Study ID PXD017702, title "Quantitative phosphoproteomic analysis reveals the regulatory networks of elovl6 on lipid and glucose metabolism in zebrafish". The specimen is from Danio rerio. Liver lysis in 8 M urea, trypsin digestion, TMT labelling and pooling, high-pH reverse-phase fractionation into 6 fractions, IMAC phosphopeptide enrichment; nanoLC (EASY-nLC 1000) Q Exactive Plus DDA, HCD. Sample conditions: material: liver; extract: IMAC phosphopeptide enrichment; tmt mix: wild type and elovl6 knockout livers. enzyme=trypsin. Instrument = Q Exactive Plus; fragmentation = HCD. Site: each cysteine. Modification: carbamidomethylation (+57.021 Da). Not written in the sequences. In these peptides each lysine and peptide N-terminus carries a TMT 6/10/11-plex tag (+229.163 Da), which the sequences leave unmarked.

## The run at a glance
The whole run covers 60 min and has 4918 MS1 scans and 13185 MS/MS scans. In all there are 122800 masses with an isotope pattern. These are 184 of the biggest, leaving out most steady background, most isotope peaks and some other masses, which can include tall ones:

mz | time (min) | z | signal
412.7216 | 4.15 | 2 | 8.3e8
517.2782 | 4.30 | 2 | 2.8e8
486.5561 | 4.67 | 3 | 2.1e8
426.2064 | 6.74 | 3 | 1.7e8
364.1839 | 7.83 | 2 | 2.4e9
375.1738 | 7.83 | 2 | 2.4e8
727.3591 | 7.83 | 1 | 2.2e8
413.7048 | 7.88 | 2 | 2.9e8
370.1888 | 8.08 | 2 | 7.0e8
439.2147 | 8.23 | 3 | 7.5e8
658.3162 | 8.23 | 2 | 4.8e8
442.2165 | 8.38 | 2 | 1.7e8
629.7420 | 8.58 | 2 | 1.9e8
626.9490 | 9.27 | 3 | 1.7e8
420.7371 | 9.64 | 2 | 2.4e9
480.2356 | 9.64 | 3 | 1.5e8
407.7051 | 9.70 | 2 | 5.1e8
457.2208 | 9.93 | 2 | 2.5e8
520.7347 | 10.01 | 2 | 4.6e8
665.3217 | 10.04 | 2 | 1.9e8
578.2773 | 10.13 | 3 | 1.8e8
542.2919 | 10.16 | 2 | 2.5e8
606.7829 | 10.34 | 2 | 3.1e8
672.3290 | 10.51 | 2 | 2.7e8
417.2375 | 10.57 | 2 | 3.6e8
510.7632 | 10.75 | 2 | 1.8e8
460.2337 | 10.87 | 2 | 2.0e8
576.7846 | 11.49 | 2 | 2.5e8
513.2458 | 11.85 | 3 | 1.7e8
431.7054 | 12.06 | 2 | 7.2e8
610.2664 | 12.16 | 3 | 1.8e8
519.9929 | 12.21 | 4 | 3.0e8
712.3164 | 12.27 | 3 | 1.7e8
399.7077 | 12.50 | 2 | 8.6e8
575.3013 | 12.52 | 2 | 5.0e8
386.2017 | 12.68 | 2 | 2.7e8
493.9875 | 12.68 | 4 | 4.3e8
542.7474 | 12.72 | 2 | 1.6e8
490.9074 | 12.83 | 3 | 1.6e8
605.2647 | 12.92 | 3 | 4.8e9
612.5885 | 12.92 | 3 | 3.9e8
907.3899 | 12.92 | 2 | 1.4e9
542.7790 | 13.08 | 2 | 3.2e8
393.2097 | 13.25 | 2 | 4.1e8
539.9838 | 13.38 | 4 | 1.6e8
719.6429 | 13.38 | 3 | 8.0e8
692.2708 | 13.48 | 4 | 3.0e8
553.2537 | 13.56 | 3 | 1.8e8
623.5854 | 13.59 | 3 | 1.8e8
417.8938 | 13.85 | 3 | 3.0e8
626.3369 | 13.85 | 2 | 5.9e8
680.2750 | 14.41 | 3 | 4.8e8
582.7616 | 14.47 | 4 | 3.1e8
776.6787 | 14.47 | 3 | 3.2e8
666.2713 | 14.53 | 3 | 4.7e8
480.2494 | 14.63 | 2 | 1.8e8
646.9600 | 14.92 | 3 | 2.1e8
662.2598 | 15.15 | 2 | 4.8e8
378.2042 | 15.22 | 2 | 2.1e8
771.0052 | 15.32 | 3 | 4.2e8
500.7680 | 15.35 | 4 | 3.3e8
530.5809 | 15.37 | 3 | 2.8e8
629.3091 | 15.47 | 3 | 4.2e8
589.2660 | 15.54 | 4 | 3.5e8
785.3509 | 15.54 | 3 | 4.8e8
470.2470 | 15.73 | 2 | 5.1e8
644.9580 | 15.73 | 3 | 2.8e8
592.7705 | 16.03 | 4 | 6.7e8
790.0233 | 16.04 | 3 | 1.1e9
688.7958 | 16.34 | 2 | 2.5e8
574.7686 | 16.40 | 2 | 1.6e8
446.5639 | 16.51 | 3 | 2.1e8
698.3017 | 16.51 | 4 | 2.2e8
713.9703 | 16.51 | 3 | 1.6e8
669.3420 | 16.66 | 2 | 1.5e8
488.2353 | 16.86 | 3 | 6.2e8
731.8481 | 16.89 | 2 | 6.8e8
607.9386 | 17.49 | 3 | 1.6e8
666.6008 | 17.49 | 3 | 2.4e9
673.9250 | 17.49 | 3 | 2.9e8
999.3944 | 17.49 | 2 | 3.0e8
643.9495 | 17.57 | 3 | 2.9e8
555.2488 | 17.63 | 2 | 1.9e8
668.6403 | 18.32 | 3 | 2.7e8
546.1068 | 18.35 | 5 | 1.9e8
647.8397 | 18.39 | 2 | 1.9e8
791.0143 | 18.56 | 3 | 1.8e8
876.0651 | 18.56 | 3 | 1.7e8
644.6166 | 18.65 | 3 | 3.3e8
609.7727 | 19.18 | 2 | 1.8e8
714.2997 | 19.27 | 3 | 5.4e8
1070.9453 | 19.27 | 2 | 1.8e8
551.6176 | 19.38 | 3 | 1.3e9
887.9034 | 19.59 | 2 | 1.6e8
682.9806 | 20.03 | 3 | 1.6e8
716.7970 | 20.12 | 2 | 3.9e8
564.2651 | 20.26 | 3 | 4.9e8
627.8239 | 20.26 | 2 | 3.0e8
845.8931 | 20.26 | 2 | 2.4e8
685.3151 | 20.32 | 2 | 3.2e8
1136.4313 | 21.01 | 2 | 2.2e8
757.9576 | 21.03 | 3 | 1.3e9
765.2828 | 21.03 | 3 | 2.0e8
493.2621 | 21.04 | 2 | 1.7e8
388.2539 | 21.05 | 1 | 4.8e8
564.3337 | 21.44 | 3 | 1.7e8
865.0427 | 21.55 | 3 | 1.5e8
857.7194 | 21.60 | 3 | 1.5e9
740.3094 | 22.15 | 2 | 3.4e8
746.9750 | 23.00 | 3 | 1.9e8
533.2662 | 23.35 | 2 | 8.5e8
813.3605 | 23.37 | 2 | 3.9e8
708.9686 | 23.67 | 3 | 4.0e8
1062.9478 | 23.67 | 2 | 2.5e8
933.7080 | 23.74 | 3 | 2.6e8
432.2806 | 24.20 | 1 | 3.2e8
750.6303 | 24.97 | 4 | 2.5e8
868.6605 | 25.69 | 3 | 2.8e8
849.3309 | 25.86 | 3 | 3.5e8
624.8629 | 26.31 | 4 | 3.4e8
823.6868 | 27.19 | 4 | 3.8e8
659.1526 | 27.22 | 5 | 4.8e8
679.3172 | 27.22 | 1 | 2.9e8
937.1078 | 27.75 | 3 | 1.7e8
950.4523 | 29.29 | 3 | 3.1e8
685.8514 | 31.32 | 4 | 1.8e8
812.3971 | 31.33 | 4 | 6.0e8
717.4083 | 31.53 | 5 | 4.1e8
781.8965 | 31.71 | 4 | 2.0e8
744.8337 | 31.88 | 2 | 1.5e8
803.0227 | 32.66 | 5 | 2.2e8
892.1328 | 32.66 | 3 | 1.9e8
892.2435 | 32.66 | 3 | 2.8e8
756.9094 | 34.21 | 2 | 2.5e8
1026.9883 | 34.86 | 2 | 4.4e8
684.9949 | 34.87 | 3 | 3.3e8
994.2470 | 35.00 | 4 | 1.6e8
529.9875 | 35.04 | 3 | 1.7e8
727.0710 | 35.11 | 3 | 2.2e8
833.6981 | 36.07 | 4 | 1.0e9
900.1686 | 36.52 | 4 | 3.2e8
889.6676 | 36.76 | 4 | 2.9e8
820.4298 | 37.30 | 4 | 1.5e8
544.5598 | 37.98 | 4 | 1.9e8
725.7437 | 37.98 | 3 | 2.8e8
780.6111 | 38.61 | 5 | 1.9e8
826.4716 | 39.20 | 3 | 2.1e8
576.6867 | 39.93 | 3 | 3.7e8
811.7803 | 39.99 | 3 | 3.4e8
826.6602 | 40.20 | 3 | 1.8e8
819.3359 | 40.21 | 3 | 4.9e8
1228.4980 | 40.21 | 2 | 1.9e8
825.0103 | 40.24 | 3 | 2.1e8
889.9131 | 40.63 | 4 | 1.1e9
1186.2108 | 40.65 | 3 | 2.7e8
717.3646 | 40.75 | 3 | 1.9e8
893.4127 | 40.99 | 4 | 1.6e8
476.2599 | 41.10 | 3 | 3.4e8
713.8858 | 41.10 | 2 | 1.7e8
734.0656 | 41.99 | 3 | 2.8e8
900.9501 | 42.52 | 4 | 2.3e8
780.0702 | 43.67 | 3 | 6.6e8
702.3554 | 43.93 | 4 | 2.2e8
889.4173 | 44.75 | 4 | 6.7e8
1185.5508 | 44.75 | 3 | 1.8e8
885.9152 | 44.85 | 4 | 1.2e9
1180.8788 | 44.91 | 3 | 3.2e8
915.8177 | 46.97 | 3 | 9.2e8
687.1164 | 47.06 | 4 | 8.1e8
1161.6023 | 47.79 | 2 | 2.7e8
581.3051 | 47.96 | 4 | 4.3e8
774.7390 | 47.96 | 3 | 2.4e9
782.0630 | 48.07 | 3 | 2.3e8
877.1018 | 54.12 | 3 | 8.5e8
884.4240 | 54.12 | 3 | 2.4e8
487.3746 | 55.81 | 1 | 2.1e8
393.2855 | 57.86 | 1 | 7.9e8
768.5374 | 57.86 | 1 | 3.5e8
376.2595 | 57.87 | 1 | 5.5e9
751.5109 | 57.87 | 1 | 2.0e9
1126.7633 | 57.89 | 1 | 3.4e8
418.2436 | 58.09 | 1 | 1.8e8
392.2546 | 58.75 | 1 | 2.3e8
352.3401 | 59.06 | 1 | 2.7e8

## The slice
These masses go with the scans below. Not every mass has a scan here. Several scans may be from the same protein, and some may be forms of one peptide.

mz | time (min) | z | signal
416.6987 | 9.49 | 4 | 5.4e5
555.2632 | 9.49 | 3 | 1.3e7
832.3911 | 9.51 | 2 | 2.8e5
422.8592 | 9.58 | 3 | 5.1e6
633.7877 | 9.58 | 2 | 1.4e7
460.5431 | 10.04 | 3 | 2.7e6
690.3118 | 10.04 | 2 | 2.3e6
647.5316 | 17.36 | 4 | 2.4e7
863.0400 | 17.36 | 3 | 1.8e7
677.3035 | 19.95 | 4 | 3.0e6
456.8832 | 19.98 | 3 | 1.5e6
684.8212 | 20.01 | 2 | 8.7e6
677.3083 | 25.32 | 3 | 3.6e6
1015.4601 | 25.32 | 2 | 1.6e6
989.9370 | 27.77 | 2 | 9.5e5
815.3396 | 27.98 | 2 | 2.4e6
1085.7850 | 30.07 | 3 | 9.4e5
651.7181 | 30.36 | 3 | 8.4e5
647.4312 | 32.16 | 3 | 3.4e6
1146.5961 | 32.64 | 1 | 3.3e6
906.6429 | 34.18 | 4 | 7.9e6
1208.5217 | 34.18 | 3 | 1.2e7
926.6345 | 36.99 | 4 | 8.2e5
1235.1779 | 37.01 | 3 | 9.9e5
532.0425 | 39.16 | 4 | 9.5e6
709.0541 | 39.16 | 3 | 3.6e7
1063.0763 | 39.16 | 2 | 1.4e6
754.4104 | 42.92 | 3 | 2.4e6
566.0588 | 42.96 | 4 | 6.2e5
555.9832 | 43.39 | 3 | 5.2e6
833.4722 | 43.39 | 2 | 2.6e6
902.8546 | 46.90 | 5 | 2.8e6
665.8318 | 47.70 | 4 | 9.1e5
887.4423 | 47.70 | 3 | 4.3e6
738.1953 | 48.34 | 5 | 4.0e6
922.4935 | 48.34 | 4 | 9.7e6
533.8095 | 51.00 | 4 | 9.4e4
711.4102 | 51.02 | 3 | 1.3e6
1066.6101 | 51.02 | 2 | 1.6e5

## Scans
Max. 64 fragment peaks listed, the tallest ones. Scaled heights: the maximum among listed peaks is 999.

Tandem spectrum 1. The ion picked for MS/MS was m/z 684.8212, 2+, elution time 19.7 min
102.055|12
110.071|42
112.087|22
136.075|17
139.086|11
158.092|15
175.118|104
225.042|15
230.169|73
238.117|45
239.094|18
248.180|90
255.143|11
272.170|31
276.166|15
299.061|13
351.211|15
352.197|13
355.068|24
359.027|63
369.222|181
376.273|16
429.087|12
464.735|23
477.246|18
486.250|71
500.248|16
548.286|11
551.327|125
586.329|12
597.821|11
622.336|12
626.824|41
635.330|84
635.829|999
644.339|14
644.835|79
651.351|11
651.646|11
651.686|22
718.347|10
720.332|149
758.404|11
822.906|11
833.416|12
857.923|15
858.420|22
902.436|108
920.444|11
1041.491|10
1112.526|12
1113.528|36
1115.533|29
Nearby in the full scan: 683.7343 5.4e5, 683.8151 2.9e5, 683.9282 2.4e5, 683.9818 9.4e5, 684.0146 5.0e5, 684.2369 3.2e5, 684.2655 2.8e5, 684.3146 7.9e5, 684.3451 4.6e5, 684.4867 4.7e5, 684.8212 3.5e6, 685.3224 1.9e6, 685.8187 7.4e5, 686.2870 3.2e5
Sequence: GSSSGDLS(ph)PPR
Reliability: 99%
Other contenders: none in contention
Identified fragments:
R-NH3 immonium 112.087
y1-NH3 158.092
y1 175.118
intact tag 230.169
y2-NH3 255.143
y2 272.170
y5-H3PO4++ 276.166
y3-H2O 351.211
y3-NH3 352.197
y3 369.222
b4 548.286
y5-H3PO4 551.327
p-H3PO4++ 635.829
b6 720.332
b7 833.416
b8-H3PO4 902.436

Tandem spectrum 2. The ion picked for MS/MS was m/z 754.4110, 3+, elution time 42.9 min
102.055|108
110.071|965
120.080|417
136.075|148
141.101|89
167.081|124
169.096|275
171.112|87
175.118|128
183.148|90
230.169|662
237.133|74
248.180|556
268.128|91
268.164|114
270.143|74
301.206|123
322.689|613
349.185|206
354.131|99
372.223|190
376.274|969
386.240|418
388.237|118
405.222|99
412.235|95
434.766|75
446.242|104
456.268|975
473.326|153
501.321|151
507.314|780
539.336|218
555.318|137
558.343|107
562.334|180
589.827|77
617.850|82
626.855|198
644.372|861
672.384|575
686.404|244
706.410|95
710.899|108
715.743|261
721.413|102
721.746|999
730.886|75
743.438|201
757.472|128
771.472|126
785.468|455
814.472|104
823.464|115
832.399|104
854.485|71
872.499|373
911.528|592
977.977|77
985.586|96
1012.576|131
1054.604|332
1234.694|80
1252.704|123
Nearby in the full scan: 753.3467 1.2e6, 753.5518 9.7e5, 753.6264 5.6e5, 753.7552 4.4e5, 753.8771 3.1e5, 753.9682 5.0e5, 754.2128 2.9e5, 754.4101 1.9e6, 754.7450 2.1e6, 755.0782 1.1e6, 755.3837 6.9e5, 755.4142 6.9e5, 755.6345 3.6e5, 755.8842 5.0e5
Sequence: ASIGNISLS(ph)PTPAVHMK
Reliability: 99%
Other contenders: none in contention
Identified fragments:
H immonium 110.071
internal PA-CO 141.101
internal PA 169.096
internal IG 171.112
intact tag 230.169
internal VH 237.133
internal PAV 268.164
internal TPA 270.143
b1 301.206
y3++ 322.689
y4++ 372.223
y1 376.274
b2 388.237
internal PAVH 405.222
y6++ 456.268
a3 473.326
b3 501.321
y2 507.314
y8++ 555.318
b4 558.343
y9-H3PO4++ 589.827
y3 644.372
b5 672.384
p-H3PO4+++ 721.746
y4 743.438
a6 757.472
b6 785.468
y5 814.472
b7-H2O 854.485
b7 872.499
y6 911.528
b8 985.586
y7 1012.576
b9-H3PO4 1054.604
b11-H3PO4 1252.704

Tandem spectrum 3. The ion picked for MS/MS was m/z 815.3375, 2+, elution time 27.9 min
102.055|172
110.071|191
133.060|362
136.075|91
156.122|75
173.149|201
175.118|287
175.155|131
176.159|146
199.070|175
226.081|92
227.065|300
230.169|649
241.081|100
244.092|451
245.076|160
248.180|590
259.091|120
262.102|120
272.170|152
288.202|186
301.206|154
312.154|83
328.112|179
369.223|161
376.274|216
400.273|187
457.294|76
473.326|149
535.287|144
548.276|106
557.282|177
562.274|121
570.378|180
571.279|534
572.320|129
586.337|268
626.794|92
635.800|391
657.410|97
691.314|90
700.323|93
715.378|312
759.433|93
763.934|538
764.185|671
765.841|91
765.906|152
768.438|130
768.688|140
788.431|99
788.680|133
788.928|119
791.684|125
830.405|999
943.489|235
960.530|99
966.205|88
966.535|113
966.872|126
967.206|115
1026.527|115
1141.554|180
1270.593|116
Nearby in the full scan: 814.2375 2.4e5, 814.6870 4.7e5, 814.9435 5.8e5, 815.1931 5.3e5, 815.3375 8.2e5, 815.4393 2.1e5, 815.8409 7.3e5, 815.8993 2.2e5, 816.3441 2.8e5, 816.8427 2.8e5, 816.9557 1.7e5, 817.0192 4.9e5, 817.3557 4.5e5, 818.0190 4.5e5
Sequence: AVGEEDIT(ph)DEEN
Reliability: 99%
Other contenders: none in contention
Identified fragments:
E immonium 102.055
y1 133.060
intact tag 230.169
y2-H2O 244.092
y2-NH3 245.076
y2 262.102
b1 301.206
b2 400.273
b3 457.294
b4 586.337
b5 715.378
b6 830.405
b7 943.489
b8-H3PO4 1026.527
b9-H3PO4 1141.554
b10-H3PO4 1270.593

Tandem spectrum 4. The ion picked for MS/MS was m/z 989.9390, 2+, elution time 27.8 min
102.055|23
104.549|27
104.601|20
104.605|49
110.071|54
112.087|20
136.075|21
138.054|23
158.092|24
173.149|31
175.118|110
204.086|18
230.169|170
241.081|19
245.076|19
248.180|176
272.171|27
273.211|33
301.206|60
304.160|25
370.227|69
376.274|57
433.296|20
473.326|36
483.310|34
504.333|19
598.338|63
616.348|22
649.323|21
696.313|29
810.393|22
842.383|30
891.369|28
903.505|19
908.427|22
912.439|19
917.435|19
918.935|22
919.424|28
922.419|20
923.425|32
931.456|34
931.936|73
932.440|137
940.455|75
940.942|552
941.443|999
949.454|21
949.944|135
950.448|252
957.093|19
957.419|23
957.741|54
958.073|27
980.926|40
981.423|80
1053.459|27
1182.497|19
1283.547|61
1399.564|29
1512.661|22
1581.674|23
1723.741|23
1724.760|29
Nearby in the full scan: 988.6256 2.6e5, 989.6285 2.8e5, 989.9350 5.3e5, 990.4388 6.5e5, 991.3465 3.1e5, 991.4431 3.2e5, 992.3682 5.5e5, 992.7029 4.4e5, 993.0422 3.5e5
Sequence: AS(ph)LDTEMGSEASGSTAR
Reliability: 99%
Other contenders: none in contention
Identified fragments:
E immonium 102.055
R-NH3 immonium 112.087
y1-NH3 158.092
y1 175.118
intact tag 230.169
a1 273.211
b1 301.206
b2-H3PO4 370.227
b3-H3PO4 483.310
b4-H3PO4 598.338
y7 649.323
b4 696.313
y10 922.419
p-H3PO4++ 940.942
p-H3PO4++ M+1 941.443
p-H2O++ 980.926
p-NH3++ 981.423
y11 1053.459
y12 1182.497
y13 1283.547

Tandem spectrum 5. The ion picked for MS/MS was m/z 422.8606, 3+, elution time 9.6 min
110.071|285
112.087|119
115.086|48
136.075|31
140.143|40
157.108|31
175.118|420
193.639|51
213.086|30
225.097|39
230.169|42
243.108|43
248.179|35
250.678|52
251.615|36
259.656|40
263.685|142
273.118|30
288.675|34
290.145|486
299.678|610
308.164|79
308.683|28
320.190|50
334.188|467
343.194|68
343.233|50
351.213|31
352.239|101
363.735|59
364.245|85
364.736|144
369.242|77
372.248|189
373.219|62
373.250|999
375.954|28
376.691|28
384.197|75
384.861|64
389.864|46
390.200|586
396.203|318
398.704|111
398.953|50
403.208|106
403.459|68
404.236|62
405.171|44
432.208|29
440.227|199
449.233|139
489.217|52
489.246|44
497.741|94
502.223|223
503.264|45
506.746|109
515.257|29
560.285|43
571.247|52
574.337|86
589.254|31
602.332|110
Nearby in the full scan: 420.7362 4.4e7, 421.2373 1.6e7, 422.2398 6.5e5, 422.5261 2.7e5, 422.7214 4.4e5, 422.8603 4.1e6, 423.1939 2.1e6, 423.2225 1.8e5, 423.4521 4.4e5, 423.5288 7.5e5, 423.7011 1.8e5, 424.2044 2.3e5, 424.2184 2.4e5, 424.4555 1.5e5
Sequence: RPDS(ph)PDDR
Reliability: 99%
Other contenders: none in contention
Identified fragments:
R-NH3 immonium 112.087
y1-H2O 157.108
y1 175.118
b1++ 193.639
internal PD 213.086
intact tag 230.169
y4++ 251.615
y2-NH3 273.118
y2 290.145
b3++ 299.678
b4-H3PO4++ 334.188
p-H3PO4+++ 390.200
y3 405.171
b6-H3PO4++ 440.227
b6++ 489.217
b7-H3PO4++ 497.741
y4 502.223
y5-H3PO4 571.247

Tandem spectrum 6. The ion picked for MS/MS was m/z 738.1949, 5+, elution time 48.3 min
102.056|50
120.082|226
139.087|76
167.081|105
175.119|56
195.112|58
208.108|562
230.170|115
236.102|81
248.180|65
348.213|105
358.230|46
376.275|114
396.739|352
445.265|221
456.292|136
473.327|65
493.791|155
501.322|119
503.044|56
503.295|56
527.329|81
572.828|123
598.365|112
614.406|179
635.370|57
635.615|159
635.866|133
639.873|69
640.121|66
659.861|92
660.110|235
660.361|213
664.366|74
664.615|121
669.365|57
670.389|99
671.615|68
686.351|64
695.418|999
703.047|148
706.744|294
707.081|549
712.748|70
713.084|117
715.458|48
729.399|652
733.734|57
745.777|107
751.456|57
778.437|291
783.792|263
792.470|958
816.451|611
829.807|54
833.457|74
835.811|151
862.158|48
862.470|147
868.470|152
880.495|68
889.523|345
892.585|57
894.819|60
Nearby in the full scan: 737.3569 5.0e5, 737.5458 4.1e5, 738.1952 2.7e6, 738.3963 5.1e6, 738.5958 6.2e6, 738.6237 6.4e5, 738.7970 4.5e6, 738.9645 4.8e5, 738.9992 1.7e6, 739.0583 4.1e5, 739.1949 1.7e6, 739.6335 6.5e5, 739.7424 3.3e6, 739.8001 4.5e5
Sequence: LTGITESGRPFS(ph)PPKLLNSS(ph)PPPPAAPLAR
Reliability: 75%
Other contenders: LTGITESGRPFS(ph)PPKLLNS(ph)SPPPPAAPLAR - 15%
Identified fragments (first sequence):
E immonium 102.056
F immonium 120.082
y1 175.119
internal PP 195.112
intact tag 230.170
y7++ 348.213
y8++ 396.739
y9++ 445.265
y4 456.292
a3 473.327
y10++ 493.791
b3 501.322
y5 527.329
b9++ 572.828
y6 598.365
b4 614.406
y7 695.418
b15+++ 703.047
b5 715.458
b12-H3PO4++ 729.399
b17+++ 778.437
y8 792.470
b18+++ 816.451
y9 889.523
internal PPKLLN 892.585

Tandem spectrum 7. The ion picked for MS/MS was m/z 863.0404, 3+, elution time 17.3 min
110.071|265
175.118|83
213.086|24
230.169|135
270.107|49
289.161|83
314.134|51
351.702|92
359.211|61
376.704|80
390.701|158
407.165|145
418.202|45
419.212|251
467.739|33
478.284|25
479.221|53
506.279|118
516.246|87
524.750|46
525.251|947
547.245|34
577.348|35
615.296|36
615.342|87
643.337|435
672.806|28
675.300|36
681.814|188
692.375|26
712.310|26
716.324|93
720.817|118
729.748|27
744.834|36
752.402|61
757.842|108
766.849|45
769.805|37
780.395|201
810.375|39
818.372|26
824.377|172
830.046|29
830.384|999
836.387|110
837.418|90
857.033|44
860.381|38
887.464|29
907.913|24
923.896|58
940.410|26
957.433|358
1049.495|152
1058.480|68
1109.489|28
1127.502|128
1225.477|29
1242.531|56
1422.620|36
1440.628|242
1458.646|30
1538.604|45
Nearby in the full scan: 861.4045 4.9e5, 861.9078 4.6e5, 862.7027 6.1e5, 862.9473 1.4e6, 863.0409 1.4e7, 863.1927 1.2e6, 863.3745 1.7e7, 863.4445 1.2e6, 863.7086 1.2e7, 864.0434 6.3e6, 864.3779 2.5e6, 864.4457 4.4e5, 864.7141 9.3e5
Sequence: EFHHGPDPTDS(ph)TPGQQEENR
Reliability: 95%
Other contenders: none in contention
Identified fragments:
H immonium 110.071
y1 175.118
internal PD 213.086
intact tag 230.169
internal GPD 270.107
y2 289.161
internal DPT 314.134
b1 359.211
b4++ 390.701
internal HGPD 407.165
y3 418.202
b5++ 419.212
b6++ 467.739
a2 478.284
y8++ 479.221
b2 506.279
b7-H2O++ 516.246
b7++ 525.251
y4 547.245
b9-H2O++ 615.296
a3 615.342
b3 643.337
b10-H2O++ 672.806
y5 675.300
b10++ 681.814
b11-H3PO4++ 716.324
y13-H3PO4++ 720.817
a4 752.402
b12-H3PO4++ 766.849
y13++ 769.805
b4 780.395
p-H3PO4+++ 830.384
b5 837.418
p-H2O+++ 857.033
y7 860.381
b15-H3PO4++ 907.913
y17-H3PO4++ 923.896
y8-NH3 940.410
y8 957.433
b7 1049.495
y9 1058.480
y10-H3PO4 1127.502
y10 1225.477
y11-H3PO4 1242.531
y13-H3PO4 1440.628
y13 1538.604

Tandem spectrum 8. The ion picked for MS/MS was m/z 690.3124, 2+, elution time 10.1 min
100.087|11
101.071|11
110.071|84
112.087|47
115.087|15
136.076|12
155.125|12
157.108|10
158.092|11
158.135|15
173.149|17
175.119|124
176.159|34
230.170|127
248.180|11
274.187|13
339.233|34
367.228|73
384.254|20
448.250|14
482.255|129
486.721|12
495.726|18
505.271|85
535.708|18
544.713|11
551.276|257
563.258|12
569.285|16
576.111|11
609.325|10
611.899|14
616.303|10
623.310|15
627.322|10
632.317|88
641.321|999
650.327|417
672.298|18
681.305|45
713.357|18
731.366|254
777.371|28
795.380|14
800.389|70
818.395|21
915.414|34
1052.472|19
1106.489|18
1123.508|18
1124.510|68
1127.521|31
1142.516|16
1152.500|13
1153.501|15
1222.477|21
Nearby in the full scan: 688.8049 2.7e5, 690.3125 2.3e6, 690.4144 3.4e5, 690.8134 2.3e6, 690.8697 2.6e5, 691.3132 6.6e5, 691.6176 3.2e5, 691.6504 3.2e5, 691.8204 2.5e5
Sequence: HDS(ph)PEGSSVR
Reliability: 99%
Other contenders: none in contention
Identified fragments:
H immonium 110.071
R-NH3 immonium 112.087
y1-H2O 157.108
y1-NH3 158.092
y1 175.119
intact tag 230.170
y2 274.187
a1 339.233
b1 367.228
y4 448.250
b2 482.255
y5 505.271
b8-H2O++ 544.713
b3-H3PO4 551.276
y6-H2O 616.303
p-H3PO4++ 641.321
p-H2O++ 681.305
y7-H2O 713.357
y7 731.366
b5-H3PO4 777.371
y8-H3PO4 800.389
y9-H3PO4 915.414

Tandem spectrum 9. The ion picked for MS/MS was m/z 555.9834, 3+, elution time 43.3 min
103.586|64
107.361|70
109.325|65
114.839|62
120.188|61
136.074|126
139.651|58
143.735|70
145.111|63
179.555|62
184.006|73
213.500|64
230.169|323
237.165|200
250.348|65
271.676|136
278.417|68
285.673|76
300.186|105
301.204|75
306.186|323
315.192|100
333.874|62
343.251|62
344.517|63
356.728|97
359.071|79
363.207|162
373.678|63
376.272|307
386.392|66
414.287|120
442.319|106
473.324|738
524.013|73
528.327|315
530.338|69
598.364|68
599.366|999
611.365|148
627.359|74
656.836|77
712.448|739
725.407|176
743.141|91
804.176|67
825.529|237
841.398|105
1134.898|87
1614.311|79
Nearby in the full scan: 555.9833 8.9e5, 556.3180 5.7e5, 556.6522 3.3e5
Sequence: AINALLGGSS(ph)PK
Reliability: 95%
Other contenders: none in contention
Identified fragments:
intact tag 230.169
y2++ 237.165
y3-H3PO4++ 271.676
b1 301.204
y4-H3PO4++ 315.192
y1 376.272
b2 414.287
y2 473.324
b3 528.327
b4 599.366
b5 712.448
b6 825.529
y6 841.398

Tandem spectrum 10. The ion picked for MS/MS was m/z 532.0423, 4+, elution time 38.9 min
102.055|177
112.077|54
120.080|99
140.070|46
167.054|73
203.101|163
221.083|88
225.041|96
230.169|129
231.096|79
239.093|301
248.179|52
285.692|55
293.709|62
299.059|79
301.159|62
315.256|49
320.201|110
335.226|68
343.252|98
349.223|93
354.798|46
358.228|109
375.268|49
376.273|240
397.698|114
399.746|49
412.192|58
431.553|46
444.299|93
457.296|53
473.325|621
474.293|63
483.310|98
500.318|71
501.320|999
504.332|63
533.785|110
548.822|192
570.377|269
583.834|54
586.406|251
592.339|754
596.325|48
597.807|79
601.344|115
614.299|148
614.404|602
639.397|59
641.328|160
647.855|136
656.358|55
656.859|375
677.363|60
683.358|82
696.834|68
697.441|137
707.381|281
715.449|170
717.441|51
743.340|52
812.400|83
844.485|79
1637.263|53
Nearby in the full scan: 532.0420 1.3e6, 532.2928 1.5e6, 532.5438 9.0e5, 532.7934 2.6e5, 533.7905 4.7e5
Sequence: LTGITESGRPFS(ph)PPK
Reliability: 99%
Other contenders: none in contention
Identified fragments:
E immonium 102.055
F immonium 120.080
internal TE-CO 203.101
intact tag 230.169
internal TE 231.096
y3++ 285.692
internal SGR 301.159
a1 315.256
y4-H3PO4++ 320.201
b1 343.252
y1 376.273
b2 444.299
y2 473.325
b3-H2O 483.310
b3 501.320
y8-H3PO4++ 548.822
y3 570.377
a4 586.406
y9-H3PO4++ 592.339
y8++ 597.807
b4 614.404
y4-H3PO4 639.397
y9++ 641.328
y10-H3PO4++ 656.859
b5-H2O 697.441
y11-H3PO4++ 707.381
b5 715.449
b6 844.485

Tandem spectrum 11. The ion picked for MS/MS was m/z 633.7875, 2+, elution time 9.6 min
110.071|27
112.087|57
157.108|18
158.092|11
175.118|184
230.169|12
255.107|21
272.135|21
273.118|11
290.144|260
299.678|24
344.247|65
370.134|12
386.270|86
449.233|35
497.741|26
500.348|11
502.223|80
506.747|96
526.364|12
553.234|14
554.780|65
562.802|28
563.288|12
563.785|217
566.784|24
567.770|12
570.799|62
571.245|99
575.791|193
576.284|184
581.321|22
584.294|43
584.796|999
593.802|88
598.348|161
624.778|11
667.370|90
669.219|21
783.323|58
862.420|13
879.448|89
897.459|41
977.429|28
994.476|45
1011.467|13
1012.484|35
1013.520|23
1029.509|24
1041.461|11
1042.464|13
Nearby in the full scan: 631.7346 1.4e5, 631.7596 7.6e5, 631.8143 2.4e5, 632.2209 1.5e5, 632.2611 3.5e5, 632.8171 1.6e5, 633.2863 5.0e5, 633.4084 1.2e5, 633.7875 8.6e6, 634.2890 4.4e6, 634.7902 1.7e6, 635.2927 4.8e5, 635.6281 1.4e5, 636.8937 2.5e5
The same neutral mass as scan 5, at another charge and at about the same time. Recurring here: that scan's y1, y2 and y4.
Sequence: RPDS(ph)PDDR
Reliability: 99%
Other contenders: none in contention
Identified fragments:
R-NH3 immonium 112.087
y1-H2O 157.108
y1-NH3 158.092
y1 175.118
intact tag 230.169
y2-H2O 272.135
y2-NH3 273.118
y2 290.144
b1 386.270
b7-H3PO4++ 497.741
y4 502.223
y5-H3PO4 571.245
b3-NH3 581.321
p-H3PO4++ 584.796
b3 598.348
p-H2O++ 624.778
b4-H3PO4 667.370
y5 669.219
y7-H3PO4 783.323
b6-H3PO4 879.448
b6 977.429
b7-H3PO4 994.476

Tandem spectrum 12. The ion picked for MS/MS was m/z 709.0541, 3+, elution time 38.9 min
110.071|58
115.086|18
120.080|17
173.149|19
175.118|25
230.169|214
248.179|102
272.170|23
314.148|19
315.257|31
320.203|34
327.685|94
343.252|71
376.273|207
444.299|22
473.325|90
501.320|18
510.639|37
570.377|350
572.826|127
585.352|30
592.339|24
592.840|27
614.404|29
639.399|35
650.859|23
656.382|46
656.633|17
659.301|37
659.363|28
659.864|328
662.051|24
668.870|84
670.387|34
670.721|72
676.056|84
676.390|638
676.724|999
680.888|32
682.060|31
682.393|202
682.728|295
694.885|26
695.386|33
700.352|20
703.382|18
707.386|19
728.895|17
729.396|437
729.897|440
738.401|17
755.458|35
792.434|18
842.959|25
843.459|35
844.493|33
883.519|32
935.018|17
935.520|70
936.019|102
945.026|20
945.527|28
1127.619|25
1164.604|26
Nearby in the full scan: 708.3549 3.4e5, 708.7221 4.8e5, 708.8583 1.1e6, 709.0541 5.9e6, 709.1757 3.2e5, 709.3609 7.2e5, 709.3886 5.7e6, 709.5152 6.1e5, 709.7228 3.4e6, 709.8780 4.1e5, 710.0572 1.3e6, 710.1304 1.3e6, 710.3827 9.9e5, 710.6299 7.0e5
Same neutral mass as scan 10, at another charge and at about the same time. Recurring here: scan 10's b1, b2, b3, b4, b6, y1, y2 and y3.
Sequence: LTGITESGRPFS(ph)PPK
Reliability: 99%
Other contenders: none in contention
Identified fragments:
F immonium 120.080
intact tag 230.169
a1 315.257
y4-H3PO4++ 320.203
b1 343.252
y1 376.273
b2 444.299
y2 473.325
b3 501.320
y3 570.377
b9++ 572.826
y9-H3PO4++ 592.339
y9-H3PO4++ M+1 592.840
b4 614.404
y4-H3PO4 639.399
p-H3PO4+++ 676.390
p-H3PO4+++ M+1 676.724
b11++ 694.885
b11++ M+1 695.386
y11-H3PO4++ 707.386
b12-H3PO4++ 729.396
b12-H3PO4++ M+1 729.897
y13-H3PO4++ 792.434
y14-H3PO4++ 842.959
y14-H3PO4++ M+1 843.459
b6 844.493
y6-H3PO4 883.519
b9-NH3 1127.619

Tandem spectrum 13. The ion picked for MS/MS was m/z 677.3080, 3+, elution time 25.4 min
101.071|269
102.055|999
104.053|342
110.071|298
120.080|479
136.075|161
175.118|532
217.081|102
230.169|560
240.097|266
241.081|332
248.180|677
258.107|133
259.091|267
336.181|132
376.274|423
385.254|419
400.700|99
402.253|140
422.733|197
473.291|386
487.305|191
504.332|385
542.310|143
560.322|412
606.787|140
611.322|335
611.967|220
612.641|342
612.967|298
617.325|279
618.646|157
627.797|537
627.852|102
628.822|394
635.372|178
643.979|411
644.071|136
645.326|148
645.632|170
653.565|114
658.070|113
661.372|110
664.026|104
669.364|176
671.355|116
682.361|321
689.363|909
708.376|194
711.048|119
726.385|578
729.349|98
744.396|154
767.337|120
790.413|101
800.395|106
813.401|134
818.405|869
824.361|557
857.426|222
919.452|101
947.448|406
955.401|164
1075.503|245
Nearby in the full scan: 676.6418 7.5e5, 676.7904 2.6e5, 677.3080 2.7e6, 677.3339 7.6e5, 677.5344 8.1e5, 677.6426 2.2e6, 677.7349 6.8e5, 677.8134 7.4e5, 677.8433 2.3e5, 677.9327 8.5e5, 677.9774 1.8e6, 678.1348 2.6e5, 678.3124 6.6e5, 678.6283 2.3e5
Sequence: ATASEEEQMGGGTS(ph)PLR
Reliability: 90%
Other contenders: ATASEEEQMGGGT(ph)SPLR - 5%
Identified fragments (first sequence):
Q immonium 101.071
E immonium 102.055
M immonium 104.053
y1 175.118
intact tag 230.169
y3 385.254
b2 402.253
b3 473.291
b4-H2O 542.310
b4 560.322
a5 661.372
y7-H3PO4 669.364
b5-H2O 671.355
b5 689.363
y8-H3PO4 726.385
y7 767.337
a6 790.413
b6-H2O 800.395
b6 818.405
y8 824.361
y9-H3PO4 857.426
a7 919.452
b7 947.448
y9 955.401
b8 1075.503

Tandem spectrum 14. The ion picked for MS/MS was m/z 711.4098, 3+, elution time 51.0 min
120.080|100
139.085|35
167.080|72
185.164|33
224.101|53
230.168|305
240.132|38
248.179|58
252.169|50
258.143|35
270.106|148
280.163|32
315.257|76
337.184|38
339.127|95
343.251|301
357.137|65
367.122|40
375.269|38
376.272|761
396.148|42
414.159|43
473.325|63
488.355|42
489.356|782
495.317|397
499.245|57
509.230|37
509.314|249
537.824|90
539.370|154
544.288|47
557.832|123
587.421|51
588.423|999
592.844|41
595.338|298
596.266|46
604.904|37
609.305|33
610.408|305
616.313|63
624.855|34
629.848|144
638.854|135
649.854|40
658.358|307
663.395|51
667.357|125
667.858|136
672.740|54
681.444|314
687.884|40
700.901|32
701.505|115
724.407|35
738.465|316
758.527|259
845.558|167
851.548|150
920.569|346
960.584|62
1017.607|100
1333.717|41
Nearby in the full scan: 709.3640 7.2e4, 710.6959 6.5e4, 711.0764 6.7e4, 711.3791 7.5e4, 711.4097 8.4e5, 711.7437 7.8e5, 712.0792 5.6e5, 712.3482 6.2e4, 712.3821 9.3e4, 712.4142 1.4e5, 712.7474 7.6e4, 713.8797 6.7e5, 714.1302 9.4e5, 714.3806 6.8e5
Sequence: LPVAAGLS(ph)PGDSGIVLK
Reliability: 99%
Other contenders: none in contention
Identified fragments:
intact tag 230.168
internal SGI-H2O 240.132
internal SGI 258.143
internal PGD 270.106
a1 315.257
b1 343.251
internal PGDS 357.137
y1 376.272
internal PGDSG 414.159
y2 489.356
b3 539.370
y9++ 557.832
y3 588.423
b4 610.408
b5 681.444
y4 701.505
b6 738.465
y5 758.527
y6 845.558
b7 851.548
b8-H3PO4 920.569
y7 960.584
y8 1017.607
b13-H3PO4 1333.717

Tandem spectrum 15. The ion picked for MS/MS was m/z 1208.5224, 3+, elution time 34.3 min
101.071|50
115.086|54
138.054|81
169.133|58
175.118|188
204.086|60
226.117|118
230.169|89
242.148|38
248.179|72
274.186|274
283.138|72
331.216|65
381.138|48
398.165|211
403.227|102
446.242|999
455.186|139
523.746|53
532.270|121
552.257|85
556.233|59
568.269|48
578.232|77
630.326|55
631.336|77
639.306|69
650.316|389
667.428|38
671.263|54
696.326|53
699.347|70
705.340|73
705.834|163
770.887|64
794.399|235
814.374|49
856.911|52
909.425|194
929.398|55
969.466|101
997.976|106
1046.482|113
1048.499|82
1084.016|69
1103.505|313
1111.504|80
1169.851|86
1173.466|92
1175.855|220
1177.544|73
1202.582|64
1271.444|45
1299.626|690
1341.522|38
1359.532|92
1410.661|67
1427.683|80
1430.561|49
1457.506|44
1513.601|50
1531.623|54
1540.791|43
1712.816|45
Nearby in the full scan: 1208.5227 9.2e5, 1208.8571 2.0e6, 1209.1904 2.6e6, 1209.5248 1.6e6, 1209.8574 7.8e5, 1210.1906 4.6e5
Sequence: TDPSS(ph)DDEDADATGPQGDIQPVGHDYVEEVR
Reliability: 95%
Other contenders: none in contention
Identified fragments:
Q immonium 101.071
y1 175.118
internal PQ 226.117
intact tag 230.169
internal IQ 242.148
y2 274.186
internal GPQ 283.138
b1 331.216
internal PQGD 398.165
y3 403.227
b2 446.242
y8++ 523.746
y4 532.270
y9++ 552.257
b4 630.326
y5 631.336
internal PQGDIQ 639.306
y11++ 650.316
b5-H3PO4 699.347
y12-H2O++ 705.340
y12-NH3++ 705.834
y13++ 770.887
y6 794.399
b6-H3PO4 814.374
y15++ 856.911
y7 909.425
b7-H3PO4 929.398
y17++ 969.466
y18++ 997.976
y8 1046.482
y19++ 1048.499
y20++ 1084.016
y9 1103.505
b9-H3PO4 1173.466
p-H3PO4+++ 1175.855
y10 1202.582
b9 1271.444
y11 1299.626
b11-H3PO4 1359.532
y12-NH3 1410.661
y12 1427.683
b12-H3PO4 1430.561
b11 1457.506
b13-H3PO4 1531.623
y15 1712.816

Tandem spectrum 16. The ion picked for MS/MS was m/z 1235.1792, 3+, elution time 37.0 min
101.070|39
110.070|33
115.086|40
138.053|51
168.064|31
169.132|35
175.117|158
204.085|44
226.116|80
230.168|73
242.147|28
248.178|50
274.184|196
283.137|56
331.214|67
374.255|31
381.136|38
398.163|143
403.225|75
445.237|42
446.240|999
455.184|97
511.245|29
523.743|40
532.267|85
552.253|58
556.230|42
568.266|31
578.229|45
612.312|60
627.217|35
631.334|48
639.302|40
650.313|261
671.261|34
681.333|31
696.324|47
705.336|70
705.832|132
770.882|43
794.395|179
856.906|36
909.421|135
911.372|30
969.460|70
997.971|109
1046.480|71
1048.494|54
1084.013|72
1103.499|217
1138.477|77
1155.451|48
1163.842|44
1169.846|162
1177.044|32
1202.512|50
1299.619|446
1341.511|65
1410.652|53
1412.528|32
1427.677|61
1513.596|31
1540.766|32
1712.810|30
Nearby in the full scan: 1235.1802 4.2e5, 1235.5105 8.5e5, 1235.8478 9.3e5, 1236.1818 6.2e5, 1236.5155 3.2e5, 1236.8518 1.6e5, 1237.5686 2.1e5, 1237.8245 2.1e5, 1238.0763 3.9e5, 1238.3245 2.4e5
Against scan 15, the neutral mass is about 79.97 Da heavier. Recurring here: that scan's y12, y13++, y15, y15++, y17++, y18++, y19++ and y20++.
Sequence: TDPS(ph)S(ph)DDEDADATGPQGDIQPVGHDYVEEVR
Reliability: 99%
Other contenders: none in contention
Identified fragments:
Q immonium 101.070
H immonium 110.070
y1 175.117
internal PQ 226.116
intact tag 230.168
internal IQ 242.147
y2 274.184
internal GPQ 283.137
b1 331.214
internal PQGD 398.163
y3 403.225
b2 446.240
internal PQGDI 511.245
y8++ 523.743
y4 532.267
y9++ 552.253
b4-H3PO4 612.312
y5 631.334
internal PQGDIQ 639.302
y11++ 650.313
y12-H2O++ 705.336
y12-NH3++ 705.832
y13++ 770.882
y6 794.395
y15++ 856.906
y7 909.421
y17++ 969.460
y18++ 997.971
y8 1046.480
y19++ 1048.494
y20++ 1084.013
y9 1103.499
y22++ 1177.044
p-H3PO4+++ 1202.512
y11 1299.619
y12-NH3 1410.652
y12 1427.677
y13 1540.766
y15 1712.810

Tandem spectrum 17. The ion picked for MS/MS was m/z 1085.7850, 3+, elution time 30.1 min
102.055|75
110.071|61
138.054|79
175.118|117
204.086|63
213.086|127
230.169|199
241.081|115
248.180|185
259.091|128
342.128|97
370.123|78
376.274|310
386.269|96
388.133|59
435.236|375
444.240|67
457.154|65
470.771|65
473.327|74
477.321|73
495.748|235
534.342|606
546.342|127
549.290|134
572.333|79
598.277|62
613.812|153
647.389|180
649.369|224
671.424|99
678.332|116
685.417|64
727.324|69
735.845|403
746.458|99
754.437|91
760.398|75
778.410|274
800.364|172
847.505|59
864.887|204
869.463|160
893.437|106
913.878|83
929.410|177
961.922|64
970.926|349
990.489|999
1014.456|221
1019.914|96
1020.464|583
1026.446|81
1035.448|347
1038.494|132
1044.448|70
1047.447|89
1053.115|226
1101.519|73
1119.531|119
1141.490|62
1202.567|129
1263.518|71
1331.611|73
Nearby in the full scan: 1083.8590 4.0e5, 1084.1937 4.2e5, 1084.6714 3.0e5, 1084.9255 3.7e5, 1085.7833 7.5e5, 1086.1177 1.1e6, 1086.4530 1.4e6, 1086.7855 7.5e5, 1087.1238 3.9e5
Sequence: RGELS(ph)DVEEEDEEET(ph)EPDEDGTK
Reliability: 99%
Other contenders: none in contention
Identified fragments:
E immonium 102.055
internal PD 213.086
intact tag 230.169
internal EE-H2O 241.081
internal EE 259.091
internal EPD 342.128
internal EEE-H2O 370.123
y1 376.274
b1 386.269
internal EEE 388.133
b6-H3PO4++ 435.236
internal PDED 457.154
y2 477.321
y7++ 495.748
y3 534.342
b8-H3PO4++ 549.290
b3 572.333
b8++ 598.277
b9-H3PO4++ 613.812
y4 649.369
b10-H3PO4++ 678.332
b4 685.417
b10++ 727.324
b11-H3PO4++ 735.845
b5-H3PO4 754.437
y5-H2O 760.398
y5 778.410
b12-H3PO4++ 800.364
b13-H3PO4++ 864.887
b6-H3PO4 869.463
y6 893.437
b13++ 913.878
b14-H3PO4++ 929.410
y7 990.489
b15-H3PO4++ 1019.914
p-H3PO4+++ 1053.115
y8-H2O 1101.519
y8 1119.531
y9-H3PO4 1202.567
y10-H3PO4 1331.611

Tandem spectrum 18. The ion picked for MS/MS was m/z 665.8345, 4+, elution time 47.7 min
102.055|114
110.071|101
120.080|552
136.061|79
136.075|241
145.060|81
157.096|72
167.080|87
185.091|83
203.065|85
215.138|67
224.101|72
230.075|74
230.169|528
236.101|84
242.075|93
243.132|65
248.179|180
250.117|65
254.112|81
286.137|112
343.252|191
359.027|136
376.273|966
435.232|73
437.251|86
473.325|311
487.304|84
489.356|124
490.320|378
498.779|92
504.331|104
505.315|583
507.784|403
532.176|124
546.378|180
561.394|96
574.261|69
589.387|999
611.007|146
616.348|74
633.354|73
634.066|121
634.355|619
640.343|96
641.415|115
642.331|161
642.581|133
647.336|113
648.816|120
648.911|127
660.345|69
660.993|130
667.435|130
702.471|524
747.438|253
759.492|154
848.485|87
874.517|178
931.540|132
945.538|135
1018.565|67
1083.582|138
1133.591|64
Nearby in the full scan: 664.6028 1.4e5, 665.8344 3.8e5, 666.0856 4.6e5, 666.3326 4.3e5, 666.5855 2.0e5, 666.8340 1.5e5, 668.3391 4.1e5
Sequence: IFVIGDGSDSGSPSS(ph)PTLEEK
Reliability: 85%
Other contenders: IFVIGDGSDSGS(ph)PSSPTLEEK - 5%; IFVIGDGSDSGSPS(ph)SPTLEEK - 5%
Identified fragments (first sequence):
E immonium 102.055
F immonium 120.080
internal GS 145.060
internal SP-CO 157.096
internal SP-H2O 167.080
internal SP 185.091
internal SD 203.065
internal TL 215.138
internal GDG 230.075
intact tag 230.169
internal LE 243.132
internal IGD 286.137
b1 343.252
y1 376.273
y2-H2O 487.304
b2 490.320
y2 505.315
y7-H3PO4++ 507.784
a3 561.394
b3 589.387
y3-H2O 616.348
y3 634.355
y9++ 648.816
b4 702.471
y4 747.438
b5 759.492
y5 848.485
b6 874.517
b7 931.540
y6 945.538
b8 1018.565
b9 1133.591

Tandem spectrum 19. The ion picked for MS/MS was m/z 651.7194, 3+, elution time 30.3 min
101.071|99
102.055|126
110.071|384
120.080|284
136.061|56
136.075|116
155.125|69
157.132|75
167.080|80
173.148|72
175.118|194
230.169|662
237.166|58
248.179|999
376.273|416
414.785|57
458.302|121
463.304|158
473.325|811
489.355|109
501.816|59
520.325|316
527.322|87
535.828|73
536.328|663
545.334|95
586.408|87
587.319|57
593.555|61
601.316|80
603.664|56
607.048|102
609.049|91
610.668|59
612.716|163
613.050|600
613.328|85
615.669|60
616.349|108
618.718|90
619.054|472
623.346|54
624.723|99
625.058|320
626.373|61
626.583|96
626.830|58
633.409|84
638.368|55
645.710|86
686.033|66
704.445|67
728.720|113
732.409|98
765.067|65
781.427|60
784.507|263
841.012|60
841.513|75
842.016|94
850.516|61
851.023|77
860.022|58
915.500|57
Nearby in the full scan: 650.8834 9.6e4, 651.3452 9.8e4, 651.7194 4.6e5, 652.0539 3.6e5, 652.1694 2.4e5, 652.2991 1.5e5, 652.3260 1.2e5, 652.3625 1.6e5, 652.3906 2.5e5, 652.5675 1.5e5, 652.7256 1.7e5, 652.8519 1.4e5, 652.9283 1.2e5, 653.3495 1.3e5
Sequence: QKLSSS(ph)PTLPK
Reliability: 90%
Other contenders: QKLSS(ph)SPTLPK - 5%
Identified fragments (first sequence):
Q immonium 101.071
intact tag 230.169
y2++ 237.166
y1 376.273
b3++ 414.785
b4++ 458.302
y2 473.325
b5++ 501.816
b6-H3PO4++ 536.328
y3 586.408
p-H3PO4+++ 619.054
p-H2O+++ 645.710
y5 784.507

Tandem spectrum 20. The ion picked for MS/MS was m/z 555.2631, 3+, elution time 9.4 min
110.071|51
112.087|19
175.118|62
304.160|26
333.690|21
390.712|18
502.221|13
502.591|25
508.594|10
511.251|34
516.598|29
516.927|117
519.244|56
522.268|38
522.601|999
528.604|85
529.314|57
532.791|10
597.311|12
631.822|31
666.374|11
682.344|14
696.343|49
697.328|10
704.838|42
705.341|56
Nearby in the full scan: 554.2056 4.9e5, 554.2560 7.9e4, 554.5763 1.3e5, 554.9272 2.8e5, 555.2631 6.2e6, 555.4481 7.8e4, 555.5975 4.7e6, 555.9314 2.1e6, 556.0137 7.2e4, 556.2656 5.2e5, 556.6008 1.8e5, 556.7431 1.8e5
Sequence: GLEHNQRES(ph)ER
Reliability: 99%
Other contenders: none in contention
Identified fragments:
H immonium 110.071
R-NH3 immonium 112.087
y1 175.118
y2 304.160
b4++ 333.690
b5++ 390.712
y4-H3PO4 502.221
y8-H3PO4++ 519.244
p-H3PO4+++ 522.601
b3 529.314
b7++ 532.791
b8++ 597.311
b9-H3PO4++ 631.822
b4 666.374
b10-H3PO4++ 696.343

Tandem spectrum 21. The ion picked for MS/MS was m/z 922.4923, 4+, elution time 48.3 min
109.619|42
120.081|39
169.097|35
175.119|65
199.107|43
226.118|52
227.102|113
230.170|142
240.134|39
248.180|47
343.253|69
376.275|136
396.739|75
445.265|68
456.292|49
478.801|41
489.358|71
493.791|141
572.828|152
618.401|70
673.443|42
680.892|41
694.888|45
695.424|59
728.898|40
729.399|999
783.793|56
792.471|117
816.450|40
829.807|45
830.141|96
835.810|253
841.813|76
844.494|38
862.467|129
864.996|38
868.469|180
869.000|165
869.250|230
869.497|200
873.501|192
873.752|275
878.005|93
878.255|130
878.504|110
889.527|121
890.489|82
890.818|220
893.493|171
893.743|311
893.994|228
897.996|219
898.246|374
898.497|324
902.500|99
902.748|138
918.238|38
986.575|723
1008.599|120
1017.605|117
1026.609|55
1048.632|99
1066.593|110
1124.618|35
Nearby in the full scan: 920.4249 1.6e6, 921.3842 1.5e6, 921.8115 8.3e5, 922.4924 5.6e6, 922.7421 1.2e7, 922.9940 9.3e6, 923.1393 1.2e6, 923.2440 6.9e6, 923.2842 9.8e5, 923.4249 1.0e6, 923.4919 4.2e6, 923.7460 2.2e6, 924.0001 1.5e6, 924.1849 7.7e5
Relative to scan 12, this peptide measures about 1561.80 Da heavier. The peaks in common include that scan's b1, b6, b9++ and b11++.
Sequence: LTGITESGRPFS(ph)PPKLLNSS(ph)PPPPAAPLAR
Reliability: 75%
Other contenders: LTGITESGRPFS(ph)PPKLLNS(ph)SPPPPAAPLAR - 10%
Identified fragments (first sequence):
F immonium 120.081
y1 175.119
intact tag 230.170
internal PAA 240.134
b1 343.253
y8++ 396.739
y9++ 445.265
y4 456.292
y10++ 493.791
b9++ 572.828
b11++ 694.888
y7 695.424
b12-H3PO4++ 729.399
y8 792.471
b18+++ 816.450
b6 844.494
y9 889.527
p-H3PO4++++ 897.996
p-H3PO4++++ M+1 898.246
p-H3PO4++++ M+2 898.497
p-NH3++++ 918.238
y10 986.575
y18-H3PO4++ 1017.605
y18++ 1066.593

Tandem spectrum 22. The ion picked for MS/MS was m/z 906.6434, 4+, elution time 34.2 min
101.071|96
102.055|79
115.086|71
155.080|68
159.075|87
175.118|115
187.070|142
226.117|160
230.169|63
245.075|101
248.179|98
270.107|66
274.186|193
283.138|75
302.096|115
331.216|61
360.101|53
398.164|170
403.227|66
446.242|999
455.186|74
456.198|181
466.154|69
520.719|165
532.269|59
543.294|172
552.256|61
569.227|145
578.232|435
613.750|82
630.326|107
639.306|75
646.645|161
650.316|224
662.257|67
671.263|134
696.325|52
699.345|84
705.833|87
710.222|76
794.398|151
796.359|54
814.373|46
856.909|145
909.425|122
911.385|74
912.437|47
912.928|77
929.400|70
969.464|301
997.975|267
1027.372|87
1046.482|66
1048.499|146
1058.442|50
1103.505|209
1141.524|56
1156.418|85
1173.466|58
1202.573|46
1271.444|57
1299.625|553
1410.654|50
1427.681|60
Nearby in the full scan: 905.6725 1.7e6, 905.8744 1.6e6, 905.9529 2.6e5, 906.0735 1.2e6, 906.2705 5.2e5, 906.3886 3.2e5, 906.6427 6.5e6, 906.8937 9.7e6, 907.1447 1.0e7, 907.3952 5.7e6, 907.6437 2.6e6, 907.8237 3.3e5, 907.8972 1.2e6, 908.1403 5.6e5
The same neutral mass as scan 15, at another charge and at about the same time. The peaks in common include that scan's y10, y11, y11++, y12, y15++, y17++, y18++ and y19++.
Sequence: TDPSS(ph)DDEDADATGPQGDIQPVGHDYVEEVR
Reliability: 95%
Other contenders: none in contention
Identified fragments:
Q immonium 101.071
E immonium 102.055
internal GP 155.080
internal TG 159.075
y1 175.118
internal DA 187.070
internal PQ 226.117
intact tag 230.169
internal DE 245.075
y2 274.186
internal GPQ 283.138
internal DAD 302.096
b1 331.216
internal DDE 360.101
internal PQGD 398.164
y3 403.227
b2 446.242
y4 532.269
b3 543.294
y9++ 552.256
b4 630.326
internal PQGDIQ 639.306
y17+++ 646.645
y11++ 650.316
y12-NH3++ 705.833
y6 794.398
b6-H3PO4 814.373
y15++ 856.909
y7 909.425
b7-H3PO4 929.400
y17++ 969.464
y18++ 997.975
b7 1027.372
y8 1046.482
y19++ 1048.499
b8-H3PO4 1058.442
y9 1103.505
y21++ 1141.524
b8 1156.418
b9-H3PO4 1173.466
y10 1202.573
b9 1271.444
y11 1299.625
y12-NH3 1410.654
y12 1427.681

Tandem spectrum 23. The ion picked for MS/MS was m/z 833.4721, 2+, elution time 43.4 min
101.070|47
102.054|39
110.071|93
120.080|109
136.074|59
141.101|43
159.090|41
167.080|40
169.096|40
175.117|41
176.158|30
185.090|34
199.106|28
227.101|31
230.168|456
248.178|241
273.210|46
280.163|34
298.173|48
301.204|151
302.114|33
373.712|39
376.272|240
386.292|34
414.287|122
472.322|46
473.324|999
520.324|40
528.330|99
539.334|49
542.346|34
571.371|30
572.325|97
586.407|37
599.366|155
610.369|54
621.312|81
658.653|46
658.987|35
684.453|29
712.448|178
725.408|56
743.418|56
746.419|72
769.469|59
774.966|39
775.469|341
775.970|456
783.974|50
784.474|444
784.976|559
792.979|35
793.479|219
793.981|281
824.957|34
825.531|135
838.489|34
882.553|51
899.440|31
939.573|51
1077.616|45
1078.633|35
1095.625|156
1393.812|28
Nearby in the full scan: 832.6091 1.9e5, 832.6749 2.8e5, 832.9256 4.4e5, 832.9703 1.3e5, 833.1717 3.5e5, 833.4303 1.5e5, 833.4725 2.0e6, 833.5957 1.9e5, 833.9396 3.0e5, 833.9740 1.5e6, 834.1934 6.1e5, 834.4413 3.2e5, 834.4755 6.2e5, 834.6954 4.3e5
Same neutral mass as scan 9, in a different charge state and at about the same time. The peaks in common include scan 9's b1, b2, b3, b4, b5, b6, y1 and y2.
Sequence: AINALLGGSS(ph)PK
Reliability: 90%
Other contenders: AINALLGGS(ph)SPK - 10%
Identified fragments (first sequence):
intact tag 230.168
a1 273.210
b1 301.204
y1 376.272
a2 386.292
b2 414.287
y2 473.324
b3 528.330
y3-H3PO4 542.346
a4 571.371
b4 599.366
a5 684.453
b5 712.448
y6-H3PO4 743.418
p-H3PO4++ 784.474
p-H3PO4++ M+1 784.976
p-NH3++ 824.957
b6 825.531
b7 882.553
b8 939.573
b10-H3PO4 1095.625

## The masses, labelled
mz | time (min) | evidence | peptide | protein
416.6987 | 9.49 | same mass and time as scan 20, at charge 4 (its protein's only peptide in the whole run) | GLEHNQRES(ph)ER | si:zfos-588f8.1 (rests on one peptide)
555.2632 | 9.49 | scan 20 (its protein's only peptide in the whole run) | GLEHNQRES(ph)ER | si:zfos-588f8.1 (rests on one peptide)
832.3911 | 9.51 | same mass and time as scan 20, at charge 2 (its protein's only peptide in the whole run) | GLEHNQRES(ph)ER | si:zfos-588f8.1 (rests on one peptide)
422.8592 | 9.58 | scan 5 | RPDS(ph)PDDR | zfr2
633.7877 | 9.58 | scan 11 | RPDS(ph)PDDR | zfr2
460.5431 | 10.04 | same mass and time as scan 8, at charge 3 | HDS(ph)PEGSSVR | bud13
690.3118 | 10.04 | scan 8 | HDS(ph)PEGSSVR | bud13
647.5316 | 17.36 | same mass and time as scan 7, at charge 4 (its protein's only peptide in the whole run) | EFHHGPDPTDS(ph)TPGQQEENR | erp44 (rests on one peptide)
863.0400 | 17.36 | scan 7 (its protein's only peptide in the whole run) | EFHHGPDPTDS(ph)TPGQQEENR | erp44 (rests on one peptide)
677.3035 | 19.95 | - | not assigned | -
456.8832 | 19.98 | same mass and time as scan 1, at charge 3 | GSSSGDLS(ph)PPR | bud13
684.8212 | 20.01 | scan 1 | GSSSGDLS(ph)PPR | bud13
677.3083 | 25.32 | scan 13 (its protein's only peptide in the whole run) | ATASEEEQMGGGTS(ph)PLR (site uncertain) | rev3l (rests on one peptide)
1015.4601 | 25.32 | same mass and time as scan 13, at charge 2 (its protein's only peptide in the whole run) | ATASEEEQMGGGTS(ph)PLR (site uncertain) | rev3l (rests on one peptide)
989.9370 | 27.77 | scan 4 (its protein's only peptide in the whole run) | AS(ph)LDTEMGSEASGSTAR | arhgap46b (rests on one peptide)
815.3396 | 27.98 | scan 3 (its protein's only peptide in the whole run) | AVGEEDIT(ph)DEEN | plcl2 (rests on one peptide)
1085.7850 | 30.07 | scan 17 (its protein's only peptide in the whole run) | RGELS(ph)DVEEEDEEET(ph)EPDEDGTK | sin3ab (rests on one peptide)
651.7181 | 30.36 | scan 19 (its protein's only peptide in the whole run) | QKLSSS(ph)PTLPK (site uncertain) | tacc1 (rests on one peptide)
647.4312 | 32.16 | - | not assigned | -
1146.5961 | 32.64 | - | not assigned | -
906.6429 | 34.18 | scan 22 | TDPSS(ph)DDEDADATGPQGDIQPVGHDYVEEVR | zfr2
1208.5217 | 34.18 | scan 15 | TDPSS(ph)DDEDADATGPQGDIQPVGHDYVEEVR | zfr2
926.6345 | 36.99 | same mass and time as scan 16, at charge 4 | TDPS(ph)S(ph)DDEDADATGPQGDIQPVGHDYVEEVR | zfr2
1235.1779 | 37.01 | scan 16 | TDPS(ph)S(ph)DDEDADATGPQGDIQPVGHDYVEEVR | zfr2
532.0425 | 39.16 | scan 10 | LTGITESGRPFS(ph)PPK | fcho2
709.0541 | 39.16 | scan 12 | LTGITESGRPFS(ph)PPK | fcho2
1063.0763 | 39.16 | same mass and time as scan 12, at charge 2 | LTGITESGRPFS(ph)PPK | fcho2
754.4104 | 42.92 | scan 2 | ASIGNISLS(ph)PTPAVHMK | fcho2
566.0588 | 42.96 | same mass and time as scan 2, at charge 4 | ASIGNISLS(ph)PTPAVHMK | fcho2
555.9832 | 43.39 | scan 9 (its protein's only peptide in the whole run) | AINALLGGSS(ph)PK | nipblb (rests on one peptide)
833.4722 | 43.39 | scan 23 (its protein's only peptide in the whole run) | AINALLGGSS(ph)PK (site uncertain) | nipblb (rests on one peptide)
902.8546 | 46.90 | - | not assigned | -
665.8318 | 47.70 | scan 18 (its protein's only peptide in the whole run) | IFVIGDGSDSGSPSS(ph)PTLEEK (site uncertain) | lrch4 (rests on one peptide)
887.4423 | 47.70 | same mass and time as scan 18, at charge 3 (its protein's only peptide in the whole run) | IFVIGDGSDSGSPSS(ph)PTLEEK (site uncertain) | lrch4 (rests on one peptide)
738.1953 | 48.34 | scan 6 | LTGITESGRPFS(ph)PPKLLNSS(ph)PPPPAAPLAR (site uncertain) | fcho2
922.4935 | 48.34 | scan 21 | LTGITESGRPFS(ph)PPKLLNSS(ph)PPPPAAPLAR (site uncertain) | fcho2
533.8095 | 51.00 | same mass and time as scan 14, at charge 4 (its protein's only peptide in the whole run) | LPVAAGLS(ph)PGDSGIVLK | zfpm1 (rests on one peptide)
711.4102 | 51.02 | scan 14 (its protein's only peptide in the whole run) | LPVAAGLS(ph)PGDSGIVLK | zfpm1 (rests on one peptide)
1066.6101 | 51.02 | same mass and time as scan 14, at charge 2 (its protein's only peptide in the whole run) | LPVAAGLS(ph)PGDSGIVLK | zfpm1 (rests on one peptide)

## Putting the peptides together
- Scans 1 and 8: 2 peptides of BUD13 homolog (bud13, F1QH05). These scans cover residues 135-144 and 227-237 of its 518 residues.
- Scans 2, 6, 10, 12 and 21: 3 peptides of F-BAR domain only protein 2 (fcho2, Q502I9). These scans cover residues 397-413 and 494-523 of its 848 residues.
- Scans 5, 11, 15, 16 and 22: 2 peptides of Zinc finger RNA-binding protein (zfr2, A0A8M2B8G8). These scans cover residues 490-520 and 654-661 of its 1008 residues.